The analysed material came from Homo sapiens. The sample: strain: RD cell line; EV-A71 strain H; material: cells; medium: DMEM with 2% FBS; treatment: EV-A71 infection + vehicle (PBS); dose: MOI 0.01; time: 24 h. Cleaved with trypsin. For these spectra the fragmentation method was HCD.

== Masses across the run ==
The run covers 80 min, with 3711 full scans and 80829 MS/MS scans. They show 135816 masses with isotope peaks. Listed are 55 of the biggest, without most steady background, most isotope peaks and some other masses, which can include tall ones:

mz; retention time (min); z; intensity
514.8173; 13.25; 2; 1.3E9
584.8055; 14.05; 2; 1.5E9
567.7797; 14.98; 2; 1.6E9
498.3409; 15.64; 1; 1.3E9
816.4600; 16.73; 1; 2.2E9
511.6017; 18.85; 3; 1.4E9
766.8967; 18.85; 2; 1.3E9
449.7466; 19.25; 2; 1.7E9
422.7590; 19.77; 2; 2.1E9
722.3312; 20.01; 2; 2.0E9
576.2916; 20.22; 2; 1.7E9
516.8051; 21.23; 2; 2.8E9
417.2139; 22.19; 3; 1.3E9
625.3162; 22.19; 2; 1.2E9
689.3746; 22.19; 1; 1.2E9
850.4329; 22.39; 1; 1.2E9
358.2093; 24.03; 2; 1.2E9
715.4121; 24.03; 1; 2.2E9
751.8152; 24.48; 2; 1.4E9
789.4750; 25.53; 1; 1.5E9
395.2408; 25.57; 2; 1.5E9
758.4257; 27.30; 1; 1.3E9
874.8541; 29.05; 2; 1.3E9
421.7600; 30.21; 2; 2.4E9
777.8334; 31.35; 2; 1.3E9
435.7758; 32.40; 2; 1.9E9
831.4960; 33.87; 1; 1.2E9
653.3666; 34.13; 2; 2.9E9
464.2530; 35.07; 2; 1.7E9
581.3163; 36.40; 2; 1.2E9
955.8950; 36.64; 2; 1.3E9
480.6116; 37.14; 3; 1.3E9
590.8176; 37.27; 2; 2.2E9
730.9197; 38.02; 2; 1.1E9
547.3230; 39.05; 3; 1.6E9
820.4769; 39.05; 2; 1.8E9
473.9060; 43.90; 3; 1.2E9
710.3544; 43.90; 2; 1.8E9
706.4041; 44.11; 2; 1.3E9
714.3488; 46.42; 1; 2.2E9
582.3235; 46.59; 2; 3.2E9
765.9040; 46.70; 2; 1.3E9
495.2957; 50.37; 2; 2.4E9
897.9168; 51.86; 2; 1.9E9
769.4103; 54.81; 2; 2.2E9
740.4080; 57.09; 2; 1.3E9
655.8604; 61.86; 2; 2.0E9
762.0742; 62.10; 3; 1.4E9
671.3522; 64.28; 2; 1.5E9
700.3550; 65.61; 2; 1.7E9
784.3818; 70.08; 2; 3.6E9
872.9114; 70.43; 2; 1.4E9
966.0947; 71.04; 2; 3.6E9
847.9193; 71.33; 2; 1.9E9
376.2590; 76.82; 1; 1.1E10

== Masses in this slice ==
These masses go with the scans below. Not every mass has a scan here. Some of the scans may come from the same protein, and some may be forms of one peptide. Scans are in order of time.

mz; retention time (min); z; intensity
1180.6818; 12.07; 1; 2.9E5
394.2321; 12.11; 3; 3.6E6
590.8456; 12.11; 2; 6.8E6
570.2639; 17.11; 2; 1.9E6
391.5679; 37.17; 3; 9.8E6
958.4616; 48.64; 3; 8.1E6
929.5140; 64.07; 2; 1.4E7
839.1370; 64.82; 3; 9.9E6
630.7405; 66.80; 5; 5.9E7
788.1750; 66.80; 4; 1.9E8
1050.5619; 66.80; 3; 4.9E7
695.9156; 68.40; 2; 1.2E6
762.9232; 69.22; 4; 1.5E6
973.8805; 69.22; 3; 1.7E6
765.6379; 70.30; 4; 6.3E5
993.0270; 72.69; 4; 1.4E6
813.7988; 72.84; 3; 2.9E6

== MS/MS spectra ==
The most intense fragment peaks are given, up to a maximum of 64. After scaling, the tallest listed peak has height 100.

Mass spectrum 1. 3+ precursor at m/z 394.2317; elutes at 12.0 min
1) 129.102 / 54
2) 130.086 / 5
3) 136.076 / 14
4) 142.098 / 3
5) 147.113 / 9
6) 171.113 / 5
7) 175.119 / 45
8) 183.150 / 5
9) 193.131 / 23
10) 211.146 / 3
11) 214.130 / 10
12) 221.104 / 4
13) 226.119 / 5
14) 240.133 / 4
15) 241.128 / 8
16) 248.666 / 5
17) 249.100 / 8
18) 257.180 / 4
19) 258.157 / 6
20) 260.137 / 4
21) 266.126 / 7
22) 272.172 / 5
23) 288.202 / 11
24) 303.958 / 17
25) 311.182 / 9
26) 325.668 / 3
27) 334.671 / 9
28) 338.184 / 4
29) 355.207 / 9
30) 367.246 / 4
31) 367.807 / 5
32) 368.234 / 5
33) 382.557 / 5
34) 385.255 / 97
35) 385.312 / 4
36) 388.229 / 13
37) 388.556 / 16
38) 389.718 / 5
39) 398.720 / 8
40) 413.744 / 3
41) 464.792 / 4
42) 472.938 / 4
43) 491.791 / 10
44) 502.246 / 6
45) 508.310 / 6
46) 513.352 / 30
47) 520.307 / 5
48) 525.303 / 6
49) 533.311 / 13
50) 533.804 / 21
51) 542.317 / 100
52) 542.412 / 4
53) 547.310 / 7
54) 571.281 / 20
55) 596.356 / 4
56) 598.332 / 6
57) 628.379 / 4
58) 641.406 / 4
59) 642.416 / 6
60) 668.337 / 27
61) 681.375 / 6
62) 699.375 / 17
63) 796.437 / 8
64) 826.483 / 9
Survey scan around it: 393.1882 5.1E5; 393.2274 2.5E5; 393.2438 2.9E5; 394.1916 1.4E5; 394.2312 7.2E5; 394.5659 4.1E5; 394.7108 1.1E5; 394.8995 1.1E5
Peptide: PTRPTDKPLR - 99%
From: Elongation factor 1-alpha 1 (EEF1A1, P68104) (or a close relative)
Peaks accounted for: 175.119 = y1 +R; 288.202 = y2 +L; 385.255 = y3 +P; 193.131 = y3++; 513.352 = y4 +K; 257.180 = y4++; 628.379 = y5 +D; 826.483 = y7 +PT; 413.744 = y7++; 491.791 = y8++ +R; 542.317 = y9++ +T; 355.207 = b3 +PTR; 668.337 = b6 +PTD; 334.671 = b6++; 796.437 = b7 +K; 398.720 = b7++; 367.246 = y3-H2O; 368.234 = y3-NH3; 248.666 = y4-NH3++; 533.311 = y9-H2O++; 533.804 = y9-NH3++; 338.184 = b3-NH3; 325.668 = b6-H2O++; 389.718 = b7-H2O++; 171.113 = a2; 388.229 = p-H2O+++; 388.556 = p-NH3+++; 183.150 = internal-PL-CO; 211.146 = internal-PL; 258.157 = internal-TR

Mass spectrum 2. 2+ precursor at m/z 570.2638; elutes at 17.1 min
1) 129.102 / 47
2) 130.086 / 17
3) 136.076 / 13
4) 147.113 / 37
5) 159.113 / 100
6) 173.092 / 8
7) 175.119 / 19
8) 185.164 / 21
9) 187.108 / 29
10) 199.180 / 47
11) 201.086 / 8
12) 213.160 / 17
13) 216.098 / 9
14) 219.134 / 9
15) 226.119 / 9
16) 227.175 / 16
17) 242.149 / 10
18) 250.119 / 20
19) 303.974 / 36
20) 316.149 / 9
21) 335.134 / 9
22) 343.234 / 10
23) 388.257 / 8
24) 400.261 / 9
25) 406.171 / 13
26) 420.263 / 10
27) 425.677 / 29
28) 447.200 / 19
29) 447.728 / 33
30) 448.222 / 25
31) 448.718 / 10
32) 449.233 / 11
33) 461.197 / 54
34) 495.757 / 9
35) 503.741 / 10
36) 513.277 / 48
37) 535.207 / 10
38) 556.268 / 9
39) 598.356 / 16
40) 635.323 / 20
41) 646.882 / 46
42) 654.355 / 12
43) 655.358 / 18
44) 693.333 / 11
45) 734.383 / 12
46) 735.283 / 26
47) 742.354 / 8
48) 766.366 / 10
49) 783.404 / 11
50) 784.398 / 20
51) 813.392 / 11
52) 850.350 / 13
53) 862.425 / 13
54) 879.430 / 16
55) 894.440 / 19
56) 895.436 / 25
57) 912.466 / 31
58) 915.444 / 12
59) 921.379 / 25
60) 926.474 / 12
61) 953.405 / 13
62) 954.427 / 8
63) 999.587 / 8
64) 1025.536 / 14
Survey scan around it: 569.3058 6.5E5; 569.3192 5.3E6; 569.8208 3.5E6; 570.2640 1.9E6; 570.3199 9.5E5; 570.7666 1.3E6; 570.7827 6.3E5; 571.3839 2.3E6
Peptide: SVEMHHEALS - 98%
From: Elongation factor 1-alpha 1 (EEF1A1, P68104) (or a close relative)
Peaks accounted for: 219.134 = y2 +LS; 556.268 = y5 +HEA; 693.333 = y6 +H; 953.405 = y8 +EM; 187.108 = b2 +SV; 316.149 = b3 +E; 447.200 = b4 +M; 850.350 = b7 +HHE; 425.677 = b7++; 921.379 = b8 +A; 461.197 = b8++; 159.113 = a2; 535.207 = internal-EMHH

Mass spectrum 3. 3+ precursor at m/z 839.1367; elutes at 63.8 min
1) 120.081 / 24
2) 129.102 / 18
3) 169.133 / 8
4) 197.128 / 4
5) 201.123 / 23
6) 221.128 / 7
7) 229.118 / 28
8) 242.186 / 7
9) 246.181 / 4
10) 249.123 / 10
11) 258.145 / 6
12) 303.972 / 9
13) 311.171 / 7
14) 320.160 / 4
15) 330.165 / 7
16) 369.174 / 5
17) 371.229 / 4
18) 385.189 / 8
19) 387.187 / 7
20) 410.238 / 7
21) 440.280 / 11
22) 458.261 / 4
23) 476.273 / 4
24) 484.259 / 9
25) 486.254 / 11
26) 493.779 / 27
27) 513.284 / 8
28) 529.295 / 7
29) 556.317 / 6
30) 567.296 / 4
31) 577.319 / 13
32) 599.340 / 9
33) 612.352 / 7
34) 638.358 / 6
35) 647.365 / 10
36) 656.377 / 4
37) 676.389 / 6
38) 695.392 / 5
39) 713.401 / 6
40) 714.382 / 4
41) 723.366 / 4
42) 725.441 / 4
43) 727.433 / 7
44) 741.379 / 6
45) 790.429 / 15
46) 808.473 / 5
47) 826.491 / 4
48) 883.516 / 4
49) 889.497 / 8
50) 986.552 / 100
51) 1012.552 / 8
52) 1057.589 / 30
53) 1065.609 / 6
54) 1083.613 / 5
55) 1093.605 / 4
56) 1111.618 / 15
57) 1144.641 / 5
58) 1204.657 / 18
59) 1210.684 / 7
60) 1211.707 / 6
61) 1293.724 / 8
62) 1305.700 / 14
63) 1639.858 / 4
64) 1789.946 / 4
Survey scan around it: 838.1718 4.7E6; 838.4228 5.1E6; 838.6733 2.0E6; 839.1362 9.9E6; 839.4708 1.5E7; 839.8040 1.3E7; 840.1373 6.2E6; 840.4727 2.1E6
Peptide: VETGVLKPGMVVTFAPVNVTTEVK - 99%
From: Elongation factor 1-alpha 1 (EEF1A1, P68104) (or a close relative)
Peaks accounted for: 246.181 = y2 +VK; 476.273 = y4 +TE; 577.319 = y5 +T; 676.389 = y6 +V; 790.429 = y7 +N; 889.497 = y8 +V; 986.552 = y9 +P; 493.779 = y9++; 1057.589 = y10 +A; 529.295 = y10++; 1204.657 = y11 +F; 1305.700 = y12 +T; 1093.605 = y21++; 229.118 = b2 +VE; 330.165 = b3 +T; 387.187 = b4 +G; 486.254 = b5 +V; 599.340 = b6 +L; 727.433 = b7 +K; 1012.552 = b10 +PGM; 1111.618 = b11 +V; 556.317 = b11++; 1210.684 = b12 +V; 656.377 = b13++ +T; 129.102 = y1-H2O; 458.261 = y4-H2O; 369.174 = b4-H2O; 1293.724 = b13-H2O; 647.365 = b13-H2O++; 201.123 = a2; 169.133 = internal-PV-CO; 197.128 = internal-PV; 221.128 = internal-TF-CO; 242.186 = internal-LK; 249.123 = internal-TF; 258.145 = internal-TGV; 311.171 = internal-PVN; 320.160 = internal-TFA; 371.229 = internal-TGVL; 385.189 = internal-PGMV; 410.238 = internal-PVNV; 484.259 = internal-PGMVV; 120.081 = imm(F)

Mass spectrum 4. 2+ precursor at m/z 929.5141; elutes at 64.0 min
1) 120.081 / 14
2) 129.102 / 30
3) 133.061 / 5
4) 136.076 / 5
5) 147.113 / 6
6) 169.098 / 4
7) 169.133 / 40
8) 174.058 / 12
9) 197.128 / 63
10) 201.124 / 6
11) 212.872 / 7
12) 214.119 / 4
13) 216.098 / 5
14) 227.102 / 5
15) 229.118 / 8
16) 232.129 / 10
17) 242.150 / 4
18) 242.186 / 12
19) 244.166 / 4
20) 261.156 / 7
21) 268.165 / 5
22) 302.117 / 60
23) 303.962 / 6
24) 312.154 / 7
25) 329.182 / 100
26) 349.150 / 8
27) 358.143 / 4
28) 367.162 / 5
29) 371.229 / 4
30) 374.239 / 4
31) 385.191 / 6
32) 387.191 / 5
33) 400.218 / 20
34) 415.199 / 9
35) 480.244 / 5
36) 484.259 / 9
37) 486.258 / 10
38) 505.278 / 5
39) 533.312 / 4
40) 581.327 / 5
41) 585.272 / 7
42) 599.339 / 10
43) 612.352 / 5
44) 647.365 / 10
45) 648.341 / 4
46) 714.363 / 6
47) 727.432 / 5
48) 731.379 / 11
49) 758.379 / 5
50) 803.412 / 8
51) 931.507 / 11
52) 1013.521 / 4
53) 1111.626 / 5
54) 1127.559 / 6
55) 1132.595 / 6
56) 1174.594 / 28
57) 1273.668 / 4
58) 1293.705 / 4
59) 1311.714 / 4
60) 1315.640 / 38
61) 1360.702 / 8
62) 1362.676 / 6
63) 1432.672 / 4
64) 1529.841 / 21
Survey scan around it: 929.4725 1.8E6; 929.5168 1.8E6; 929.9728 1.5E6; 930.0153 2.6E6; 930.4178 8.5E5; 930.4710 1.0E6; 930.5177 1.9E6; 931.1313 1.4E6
Relative to scan 3, the neutral mass is about 657.37 Da lighter. Shared peaks include scan 3's b2, b4, b5, b6, b7 and b11. Moved by the same mass: that scan's y8 to 232.129 (y2 here), y9 to 329.182 (y3 here), y10 to 400.218 (y4 here), y12 to 648.341 (y6 here).
Peptide: VETGVLKPGMVVTFAPVN - 99%
From: Elongation factor 1-alpha 1 (EEF1A1, P68104) (or a close relative)
Peaks accounted for: 133.061 = y1 +N; 232.129 = y2 +V; 329.182 = y3 +P; 400.218 = y4 +A; 648.341 = y6 +TF; 229.118 = b2 +VE; 387.191 = b4 +TG; 486.258 = b5 +V; 599.339 = b6 +L; 727.432 = b7 +K; 1111.626 = b11; 1529.841 = b15; 214.119 = y2-H2O; 312.154 = b3-H2O; 581.327 = b6-H2O; 1293.705 = b13-H2O; 647.365 = b13-H2O++; 201.124 = a2; 268.165 = internal-APV; 371.229 = internal-TGVL; 385.191 = internal-PGMV; 484.259 = internal-PGMVV; 120.081 = imm(F)

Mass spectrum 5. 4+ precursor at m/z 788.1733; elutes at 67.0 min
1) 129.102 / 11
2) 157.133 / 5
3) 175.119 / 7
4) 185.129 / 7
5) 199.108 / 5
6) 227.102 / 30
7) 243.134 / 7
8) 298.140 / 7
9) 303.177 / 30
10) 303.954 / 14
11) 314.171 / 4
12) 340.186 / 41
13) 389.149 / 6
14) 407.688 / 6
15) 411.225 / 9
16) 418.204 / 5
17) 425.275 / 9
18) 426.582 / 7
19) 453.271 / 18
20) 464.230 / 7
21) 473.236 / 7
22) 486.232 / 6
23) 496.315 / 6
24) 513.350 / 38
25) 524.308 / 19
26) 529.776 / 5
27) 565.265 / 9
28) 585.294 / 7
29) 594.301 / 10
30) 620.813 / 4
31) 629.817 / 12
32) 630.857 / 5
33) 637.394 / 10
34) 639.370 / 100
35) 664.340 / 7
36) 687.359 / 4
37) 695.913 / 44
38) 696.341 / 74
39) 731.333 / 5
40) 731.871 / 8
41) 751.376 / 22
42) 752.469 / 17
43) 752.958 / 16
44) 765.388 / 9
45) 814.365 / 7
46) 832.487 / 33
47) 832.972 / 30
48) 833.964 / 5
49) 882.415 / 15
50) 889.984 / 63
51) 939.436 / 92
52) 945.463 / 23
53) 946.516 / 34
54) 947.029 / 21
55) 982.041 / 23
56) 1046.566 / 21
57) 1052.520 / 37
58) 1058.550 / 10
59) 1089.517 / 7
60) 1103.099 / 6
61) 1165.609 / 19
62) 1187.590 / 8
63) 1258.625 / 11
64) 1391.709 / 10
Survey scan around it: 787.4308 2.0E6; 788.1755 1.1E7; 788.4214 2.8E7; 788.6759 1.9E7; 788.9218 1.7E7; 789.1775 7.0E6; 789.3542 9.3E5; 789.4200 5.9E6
Peptide: KDGNASGTTLLEALDC(+57.02)ILPPTRPTDKPLR - 90%
From: Elongation factor 1-alpha 1 (EEF1A1, P68104) (or a close relative)
Peaks accounted for: 175.119 = y1 +R; 513.350 = y4 +KPL; 639.370 = y11++; 426.582 = y11+++; 695.913 = y12++ +L; 889.984 = y15++ +DC(+57.02)I; 946.516 = y16++ +L; 982.041 = y17++ +A; 1046.566 = y18++ +E; 1103.099 = y19++ +L; 486.232 = b5; 731.333 = b8 +SGT; 945.463 = b10 +TL; 473.236 = b10++; 1058.550 = b11 +L; 529.776 = b11++; 1187.590 = b12 +E; 594.301 = b12++; 1258.625 = b13 +A; 629.817 = b13++; 630.857 = y11-NH3++; 227.102 = b2-NH3; 814.365 = b9-H2O; 407.688 = b9-H2O++; 464.230 = b10-H2O++; 585.294 = b12-H2O++; 620.813 = b13-H2O++; 157.133 = internal-AL-CO; 185.129 = internal-AL; 199.108 = internal-PT; 243.134 = internal-LE; 314.171 = internal-LEA; 389.149 = internal-LDC(+57.02)

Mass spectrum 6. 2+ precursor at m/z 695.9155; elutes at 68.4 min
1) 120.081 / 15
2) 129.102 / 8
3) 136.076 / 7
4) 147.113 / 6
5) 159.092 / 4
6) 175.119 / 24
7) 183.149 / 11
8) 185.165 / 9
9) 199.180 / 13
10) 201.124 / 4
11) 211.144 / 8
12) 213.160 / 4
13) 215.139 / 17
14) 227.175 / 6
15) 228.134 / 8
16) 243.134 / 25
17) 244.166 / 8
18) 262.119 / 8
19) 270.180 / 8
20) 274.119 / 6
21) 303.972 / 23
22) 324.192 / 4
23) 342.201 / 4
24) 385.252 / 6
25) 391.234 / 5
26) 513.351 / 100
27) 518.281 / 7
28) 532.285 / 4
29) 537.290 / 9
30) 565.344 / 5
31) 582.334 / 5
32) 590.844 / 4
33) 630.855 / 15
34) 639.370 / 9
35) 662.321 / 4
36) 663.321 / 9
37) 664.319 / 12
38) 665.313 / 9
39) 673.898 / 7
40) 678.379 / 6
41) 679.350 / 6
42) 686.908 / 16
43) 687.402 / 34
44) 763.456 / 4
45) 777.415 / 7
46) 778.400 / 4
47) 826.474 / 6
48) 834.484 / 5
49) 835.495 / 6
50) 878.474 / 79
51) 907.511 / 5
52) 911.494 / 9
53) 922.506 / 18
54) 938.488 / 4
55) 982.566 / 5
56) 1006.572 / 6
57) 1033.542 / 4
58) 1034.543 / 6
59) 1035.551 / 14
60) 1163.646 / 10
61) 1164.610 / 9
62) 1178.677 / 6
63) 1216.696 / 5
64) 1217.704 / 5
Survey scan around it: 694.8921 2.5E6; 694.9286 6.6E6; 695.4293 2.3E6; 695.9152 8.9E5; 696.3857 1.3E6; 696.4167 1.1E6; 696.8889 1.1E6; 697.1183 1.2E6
Relative to scan 1, the neutral mass is about 210.14 Da heavier. Shared peaks include scan 1's y1, y3, y4 and y7. Moved by the same mass: scan 1's b3 to 565.344 (b5 here), b6 to 878.474 (b8 here), b7 to 1006.572 (b9 here).
Peptide: LPPTRPTDKPLR - 99%
From: Elongation factor 1-alpha 1 (EEF1A1, P68104) (or a close relative)
Peaks accounted for: 175.119 = y1 +R; 385.252 = y3 +PL; 513.351 = y4 +K; 826.474 = y7 +PTD; 982.566 = y8 +R; 590.844 = y10++ +PT; 639.370 = y11++ +P; 211.144 = b2 +LP; 565.344 = b5 +PTR; 763.456 = b7 +PT; 878.474 = b8 +D; 1006.572 = b9 +K; 1216.696 = b11 +PL; 1163.646 = y10-NH3; 582.334 = y10-NH3++; 630.855 = y11-NH3++; 391.234 = b4-H2O; 183.149 = a2; 686.908 = p-H2O++; 687.402 = p-NH3++; 1217.704 = b11 iso1

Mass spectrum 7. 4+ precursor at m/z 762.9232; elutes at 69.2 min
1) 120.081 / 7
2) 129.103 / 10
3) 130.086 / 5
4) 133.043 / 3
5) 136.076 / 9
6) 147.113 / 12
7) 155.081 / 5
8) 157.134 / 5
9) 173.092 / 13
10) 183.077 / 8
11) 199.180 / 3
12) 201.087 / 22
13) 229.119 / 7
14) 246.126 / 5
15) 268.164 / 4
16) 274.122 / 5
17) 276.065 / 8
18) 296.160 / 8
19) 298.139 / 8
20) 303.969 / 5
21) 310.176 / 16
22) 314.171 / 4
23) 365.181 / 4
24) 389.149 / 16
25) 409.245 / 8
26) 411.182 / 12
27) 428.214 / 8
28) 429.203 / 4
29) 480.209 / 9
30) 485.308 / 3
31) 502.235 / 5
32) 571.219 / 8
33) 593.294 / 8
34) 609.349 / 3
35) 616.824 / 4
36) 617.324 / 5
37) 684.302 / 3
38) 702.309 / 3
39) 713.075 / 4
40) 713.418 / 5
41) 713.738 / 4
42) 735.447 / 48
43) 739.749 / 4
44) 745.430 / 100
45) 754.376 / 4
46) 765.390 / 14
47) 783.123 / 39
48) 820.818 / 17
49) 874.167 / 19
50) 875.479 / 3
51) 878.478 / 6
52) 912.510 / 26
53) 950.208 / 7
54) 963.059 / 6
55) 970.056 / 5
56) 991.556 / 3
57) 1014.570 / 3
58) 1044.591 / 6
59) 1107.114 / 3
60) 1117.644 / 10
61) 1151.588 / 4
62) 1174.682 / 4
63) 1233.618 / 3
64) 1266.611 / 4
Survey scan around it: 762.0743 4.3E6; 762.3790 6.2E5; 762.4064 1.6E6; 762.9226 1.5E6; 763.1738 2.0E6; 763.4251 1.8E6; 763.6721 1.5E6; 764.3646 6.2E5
Peptide: EALDC(+57.02)ILPPTRPTDKPLRLPLQDVYK - 90%
From: Elongation factor 1-alpha 1 (EEF1A1, P68104) (or a close relative)
Peaks accounted for: 147.113 = y1 +K; 310.176 = y2 +Y; 409.245 = y3 +V; 735.447 = y12++; 970.056 = y16++; 713.075 = y18+++ +PT; 1117.644 = y19++ +P; 745.430 = y19+++; 783.123 = y20+++ +L; 820.818 = y21+++ +I; 874.167 = y22+++ +C(+57.02); 912.510 = y23+++ +D; 950.208 = y24+++ +L; 201.087 = b2 +EA; 314.171 = b3 +L; 429.203 = b4 +D; 702.309 = b6 +C(+57.02)I; 129.103 = y1-H2O; 130.086 = y1-NH3; 183.077 = b2-H2O; 296.160 = b3-H2O; 411.182 = b4-H2O; 571.219 = b5-H2O; 684.302 = b6-H2O; 173.092 = a2; 229.119 = internal-LD; 246.126 = internal-C(+57.02)I-CO; 274.122 = internal-C(+57.02)I; 276.065 = internal-DC(+57.02); 389.149 = internal-LDC(+57.02); 502.235 = internal-LDC(+57.02)I; 133.043 = imm(C(cam)); 136.076 = imm(Y)

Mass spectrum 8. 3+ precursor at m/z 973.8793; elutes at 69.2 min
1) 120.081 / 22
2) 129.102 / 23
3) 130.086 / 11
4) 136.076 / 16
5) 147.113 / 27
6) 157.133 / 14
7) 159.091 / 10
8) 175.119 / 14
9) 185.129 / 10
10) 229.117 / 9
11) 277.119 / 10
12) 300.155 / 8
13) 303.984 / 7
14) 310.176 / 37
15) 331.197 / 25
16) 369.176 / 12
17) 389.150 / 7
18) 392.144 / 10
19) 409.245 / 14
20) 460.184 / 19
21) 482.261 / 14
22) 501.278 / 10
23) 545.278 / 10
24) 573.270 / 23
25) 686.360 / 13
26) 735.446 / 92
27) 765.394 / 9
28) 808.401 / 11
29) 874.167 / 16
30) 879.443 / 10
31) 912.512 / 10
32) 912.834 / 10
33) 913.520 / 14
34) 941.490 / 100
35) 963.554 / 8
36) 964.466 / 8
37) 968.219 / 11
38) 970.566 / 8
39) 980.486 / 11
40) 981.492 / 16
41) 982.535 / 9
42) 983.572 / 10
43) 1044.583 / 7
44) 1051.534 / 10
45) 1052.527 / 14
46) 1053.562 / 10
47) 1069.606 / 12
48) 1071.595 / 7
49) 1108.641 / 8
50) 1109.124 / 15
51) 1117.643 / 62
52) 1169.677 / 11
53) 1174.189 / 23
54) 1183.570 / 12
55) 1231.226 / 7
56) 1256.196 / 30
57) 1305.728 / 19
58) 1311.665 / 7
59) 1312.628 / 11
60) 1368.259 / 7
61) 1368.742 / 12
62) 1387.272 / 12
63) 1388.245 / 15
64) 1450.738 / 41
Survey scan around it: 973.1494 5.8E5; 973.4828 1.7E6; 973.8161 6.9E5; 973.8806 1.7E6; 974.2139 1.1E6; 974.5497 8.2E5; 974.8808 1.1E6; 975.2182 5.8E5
Compared with scan 7, this peptide measures about 129.05 Da lighter. The two peak together, so the shorter may have broken off the longer in the ion source. Shared peaks include scan 7's y1, y2, y3, y12++, y19++ and y22+++. Moved by the same mass: that scan's b3 to 185.129 (b2 here), b4 to 300.155 (b3 here), b6 to 573.270 (b5 here).
Peptide: ALDC(+57.02)ILPPTRPTDKPLRLPLQDVYK - 90%
From: Elongation factor 1-alpha 1 (EEF1A1, P68104) (or a close relative)
Peaks accounted for: 147.113 = y1 +K; 310.176 = y2 +Y; 409.245 = y3 +V; 735.446 = y12++; 1117.643 = y19++; 1174.189 = y20++ +L; 874.167 = y22+++ +C(+57.02)I; 1368.259 = y23++ +D; 185.129 = b2 +AL; 300.155 = b3 +D; 460.184 = b4 +C(+57.02); 573.270 = b5 +I; 686.360 = b6 +L; 1450.738 = b13; 1256.196 = b22++; 1305.728 = b23++ +V; 1387.272 = b24++ +Y; 129.102 = y1-H2O; 130.086 = y1-NH3; 1108.641 = y19-H2O++; 1109.124 = y19-NH3++; 765.394 = b7-H2O; 1069.606 = b19-NH3++; 157.133 = a2; 545.278 = a5; 229.117 = internal-LD; 389.150 = internal-LDC(+57.02); 136.076 = imm(Y)

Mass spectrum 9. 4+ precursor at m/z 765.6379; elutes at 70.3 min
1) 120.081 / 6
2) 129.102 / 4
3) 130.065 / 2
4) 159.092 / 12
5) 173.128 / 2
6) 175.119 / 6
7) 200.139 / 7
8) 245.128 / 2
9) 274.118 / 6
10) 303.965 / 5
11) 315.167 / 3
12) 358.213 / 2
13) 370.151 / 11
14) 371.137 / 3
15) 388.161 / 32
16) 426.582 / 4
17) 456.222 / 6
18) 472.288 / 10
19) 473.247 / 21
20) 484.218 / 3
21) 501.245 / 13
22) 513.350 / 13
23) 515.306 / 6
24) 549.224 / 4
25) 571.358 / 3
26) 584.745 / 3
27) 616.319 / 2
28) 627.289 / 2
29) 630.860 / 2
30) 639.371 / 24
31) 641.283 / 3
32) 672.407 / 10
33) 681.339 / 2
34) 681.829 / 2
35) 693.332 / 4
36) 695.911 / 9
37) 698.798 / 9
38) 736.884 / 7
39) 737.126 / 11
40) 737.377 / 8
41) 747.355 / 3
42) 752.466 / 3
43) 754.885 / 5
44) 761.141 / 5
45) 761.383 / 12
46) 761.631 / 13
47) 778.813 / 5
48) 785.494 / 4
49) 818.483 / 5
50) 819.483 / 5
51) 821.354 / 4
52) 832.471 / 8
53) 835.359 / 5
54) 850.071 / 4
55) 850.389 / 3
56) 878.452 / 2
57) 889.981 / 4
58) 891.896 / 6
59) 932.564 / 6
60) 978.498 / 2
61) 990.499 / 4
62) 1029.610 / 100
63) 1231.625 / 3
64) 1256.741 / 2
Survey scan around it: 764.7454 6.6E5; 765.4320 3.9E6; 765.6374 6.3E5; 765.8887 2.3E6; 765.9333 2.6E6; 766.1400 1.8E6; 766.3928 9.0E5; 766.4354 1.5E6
Peptide: DGNASGTTLLEALDC(+57.02)ILPPTRPTDKPLR with a calcium ion in place of two protons (+37.947 Da) (unlocalised) - 40%; alternatively another sequence or form - 60%
From: Elongation factor 1-alpha 1 (EEF1A1, P68104) (or a close relative), if the peptide is right
Peaks accounted for: 175.119 = y1 +R; 513.350 = y4 +KPL; 639.371 = y11++; 426.582 = y11+++; 695.911 = y12++ +L; 832.471 = y14++ +C(+57.02)I; 889.981 = y15++ +D; 630.860 = y11-NH3++; 761.383 = p-NH3++++; 761.631 = p-NH3++++ iso1

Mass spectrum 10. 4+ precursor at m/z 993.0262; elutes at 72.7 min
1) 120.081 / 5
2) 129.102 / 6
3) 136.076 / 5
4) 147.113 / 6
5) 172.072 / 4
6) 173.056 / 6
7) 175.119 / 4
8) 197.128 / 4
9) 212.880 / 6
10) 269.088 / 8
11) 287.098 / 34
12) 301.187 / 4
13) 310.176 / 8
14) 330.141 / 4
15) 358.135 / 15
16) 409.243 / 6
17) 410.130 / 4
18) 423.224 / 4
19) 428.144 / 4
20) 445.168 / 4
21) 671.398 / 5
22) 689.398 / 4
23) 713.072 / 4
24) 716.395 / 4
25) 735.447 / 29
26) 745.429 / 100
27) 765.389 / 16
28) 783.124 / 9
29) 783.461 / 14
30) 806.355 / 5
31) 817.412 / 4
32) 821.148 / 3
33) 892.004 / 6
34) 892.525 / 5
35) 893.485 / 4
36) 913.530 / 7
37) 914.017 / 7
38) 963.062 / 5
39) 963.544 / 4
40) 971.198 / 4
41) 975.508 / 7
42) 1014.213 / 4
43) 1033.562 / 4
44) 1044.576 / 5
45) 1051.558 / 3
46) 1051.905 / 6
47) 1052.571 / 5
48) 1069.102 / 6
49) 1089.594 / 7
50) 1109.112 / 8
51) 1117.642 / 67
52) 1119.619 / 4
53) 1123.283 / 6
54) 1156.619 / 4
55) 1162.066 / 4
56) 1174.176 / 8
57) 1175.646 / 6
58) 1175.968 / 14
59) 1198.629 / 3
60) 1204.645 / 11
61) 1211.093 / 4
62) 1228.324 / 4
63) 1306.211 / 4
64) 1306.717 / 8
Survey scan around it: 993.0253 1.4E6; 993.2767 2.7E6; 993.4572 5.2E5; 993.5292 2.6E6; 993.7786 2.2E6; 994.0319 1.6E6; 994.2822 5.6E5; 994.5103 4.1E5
Peptide: DGNASGTTLLEALDC(+47.98)ILPPTRPTDKPLRLPLQDVYK - 40%; alternatively another sequence or form - 60%
From: Elongation factor 1-alpha 1 (EEF1A1, P68104) (or a close relative), if the peptide is right
Peaks accounted for: 147.113 = y1 +K; 310.176 = y2 +Y; 409.243 = y3 +V; 671.398 = y11++; 735.447 = y12++ +K; 892.004 = y15++ +PTD; 1069.102 = y18++ +PTR; 713.072 = y18+++; 1117.642 = y19++ +P; 745.429 = y19+++; 1174.176 = y20++ +L; 783.124 = y20+++; 1306.211 = y22++ +C(+47.98)I; 1051.558 = y27+++; 1156.619 = y30+++ +TTL; 1175.646 = y31+++ +G; 1204.645 = y32+++ +S; 1228.324 = y33+++ +A; 173.056 = b2 +DG; 287.098 = b3 +N; 358.135 = b4 +A; 445.168 = b5 +S; 129.102 = y1-H2O; 423.224 = y7-NH3++; 1109.112 = y19-NH3++; 269.088 = b3-H2O; 428.144 = b5-NH3; 330.141 = a4; 172.072 = internal-GN; 136.076 = imm(Y); 783.461 = y20+++ iso1; 1306.717 = y22++ iso1

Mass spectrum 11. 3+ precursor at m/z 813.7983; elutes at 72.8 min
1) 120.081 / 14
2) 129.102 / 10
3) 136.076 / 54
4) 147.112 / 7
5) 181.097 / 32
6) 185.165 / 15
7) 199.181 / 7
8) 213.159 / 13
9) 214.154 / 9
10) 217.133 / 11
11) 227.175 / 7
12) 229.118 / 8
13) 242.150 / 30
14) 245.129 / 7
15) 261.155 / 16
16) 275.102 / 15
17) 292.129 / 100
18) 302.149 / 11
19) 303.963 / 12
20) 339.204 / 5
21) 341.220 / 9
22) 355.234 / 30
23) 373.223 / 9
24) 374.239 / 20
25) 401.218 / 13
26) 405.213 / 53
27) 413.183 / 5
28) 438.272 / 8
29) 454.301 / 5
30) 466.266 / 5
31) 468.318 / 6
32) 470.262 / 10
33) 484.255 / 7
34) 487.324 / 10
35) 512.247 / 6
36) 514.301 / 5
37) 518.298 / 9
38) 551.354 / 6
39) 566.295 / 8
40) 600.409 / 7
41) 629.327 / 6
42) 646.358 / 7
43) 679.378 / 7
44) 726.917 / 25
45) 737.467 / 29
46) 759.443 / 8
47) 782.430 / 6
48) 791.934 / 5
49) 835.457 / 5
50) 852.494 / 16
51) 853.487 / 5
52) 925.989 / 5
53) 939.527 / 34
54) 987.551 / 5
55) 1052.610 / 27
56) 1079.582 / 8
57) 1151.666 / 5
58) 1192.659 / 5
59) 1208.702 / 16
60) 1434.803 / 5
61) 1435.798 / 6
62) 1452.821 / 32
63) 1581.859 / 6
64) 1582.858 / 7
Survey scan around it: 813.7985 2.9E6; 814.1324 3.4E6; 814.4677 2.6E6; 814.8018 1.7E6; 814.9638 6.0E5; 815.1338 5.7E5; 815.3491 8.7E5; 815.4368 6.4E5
Peptide: YQLLQLVEPFGVISN(+0.98)HLILNK - 99%
From: Matrin-3 (MATR3, P43243)
Peaks accounted for: 147.112 = y1 +K; 261.155 = y2 +N; 374.239 = y3 +L; 487.324 = y4 +I; 600.409 = y5 +L; 737.467 = y6 +H; 852.494 = y7 +N(+0.98); 939.527 = y8 +S; 470.262 = y8++; 1052.610 = y9 +I; 1208.702 = y11 +GV; 1452.821 = y13 +PF; 726.917 = y13++; 1581.859 = y14 +E; 292.129 = b2 +YQ; 405.213 = b3 +L; 518.298 = b4 +L; 646.358 = b5 +Q; 759.443 = b6 +L; 987.551 = b8 +VE; 129.102 = y1-H2O; 1434.803 = y13-H2O; 1435.798 = y13-NH3; 782.430 = y14-H2O++; 275.102 = b2-NH3; 629.327 = b5-NH3; 185.165 = internal-LV-CO; 199.181 = internal-LL-CO; 213.159 = internal-LV; 214.154 = internal-QL-CO; 217.133 = internal-PF-CO; 227.175 = internal-LL; 229.118 = internal-VE; 242.150 = internal-QL; 245.129 = internal-PF; 302.149 = internal-PFG; 341.220 = internal-QLV; 355.234 = internal-QLL; 401.218 = internal-PFGV; 454.301 = internal-LQLV; 468.318 = internal-LLQL; 514.301 = internal-PFGVI; 120.081 = imm(F); 136.076 = imm(Y); 1582.858 = y14 iso1

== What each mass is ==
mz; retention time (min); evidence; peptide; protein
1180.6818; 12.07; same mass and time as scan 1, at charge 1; PTRPTDKPLR; EEF1A1 (or a close relative)
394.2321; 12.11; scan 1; PTRPTDKPLR; EEF1A1 (or a close relative)
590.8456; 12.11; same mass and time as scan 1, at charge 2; PTRPTDKPLR; EEF1A1 (or a close relative)
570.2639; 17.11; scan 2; SVEMHHEALS; EEF1A1 (or a close relative)
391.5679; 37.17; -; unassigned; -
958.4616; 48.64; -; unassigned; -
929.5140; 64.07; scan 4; VETGVLKPGMVVTFAPVN; EEF1A1 (or a close relative)
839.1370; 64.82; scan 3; VETGVLKPGMVVTFAPVNVTTEVK; EEF1A1 (or a close relative)
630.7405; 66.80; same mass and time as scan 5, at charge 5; KDGNASGTTLLEALDC(+57.02)ILPPTRPTDKPLR; EEF1A1 (or a close relative)
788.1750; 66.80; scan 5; KDGNASGTTLLEALDC(+57.02)ILPPTRPTDKPLR; EEF1A1 (or a close relative)
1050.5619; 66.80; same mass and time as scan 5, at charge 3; KDGNASGTTLLEALDC(+57.02)ILPPTRPTDKPLR; EEF1A1 (or a close relative)
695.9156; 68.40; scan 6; LPPTRPTDKPLR; EEF1A1 (or a close relative)
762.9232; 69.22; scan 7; EALDC(+57.02)ILPPTRPTDKPLRLPLQDVYK; EEF1A1 (or a close relative)
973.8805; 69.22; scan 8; ALDC(+57.02)ILPPTRPTDKPLRLPLQDVYK; EEF1A1 (or a close relative)
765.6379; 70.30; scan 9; DGNASGTTLLEALDC(+57.02)ILPPTRPTDKPLR + a calcium ion in place of two protons (+37.947 Da) (site open) (only a guess); EEF1A1 (or a close relative), if the peptide is right
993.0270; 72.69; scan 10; DGNASGTTLLEALDC(+47.98)ILPPTRPTDKPLRLPLQDVYK (only a guess); EEF1A1 (or a close relative), if the peptide is right
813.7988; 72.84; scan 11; YQLLQLVEPFGVISN(+0.98)HLILNK; MATR3

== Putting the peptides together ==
- Scans 1, 2, 3, 4, 5, 6, 7 and 8: 8 peptides of Elongation factor 1-alpha 1 (EEF1A1, P68104). These scans cover residues 219-255 and 267-300 of its 462 residues. Each could also come from a close relative. Scans 9 and 10 may belong here too.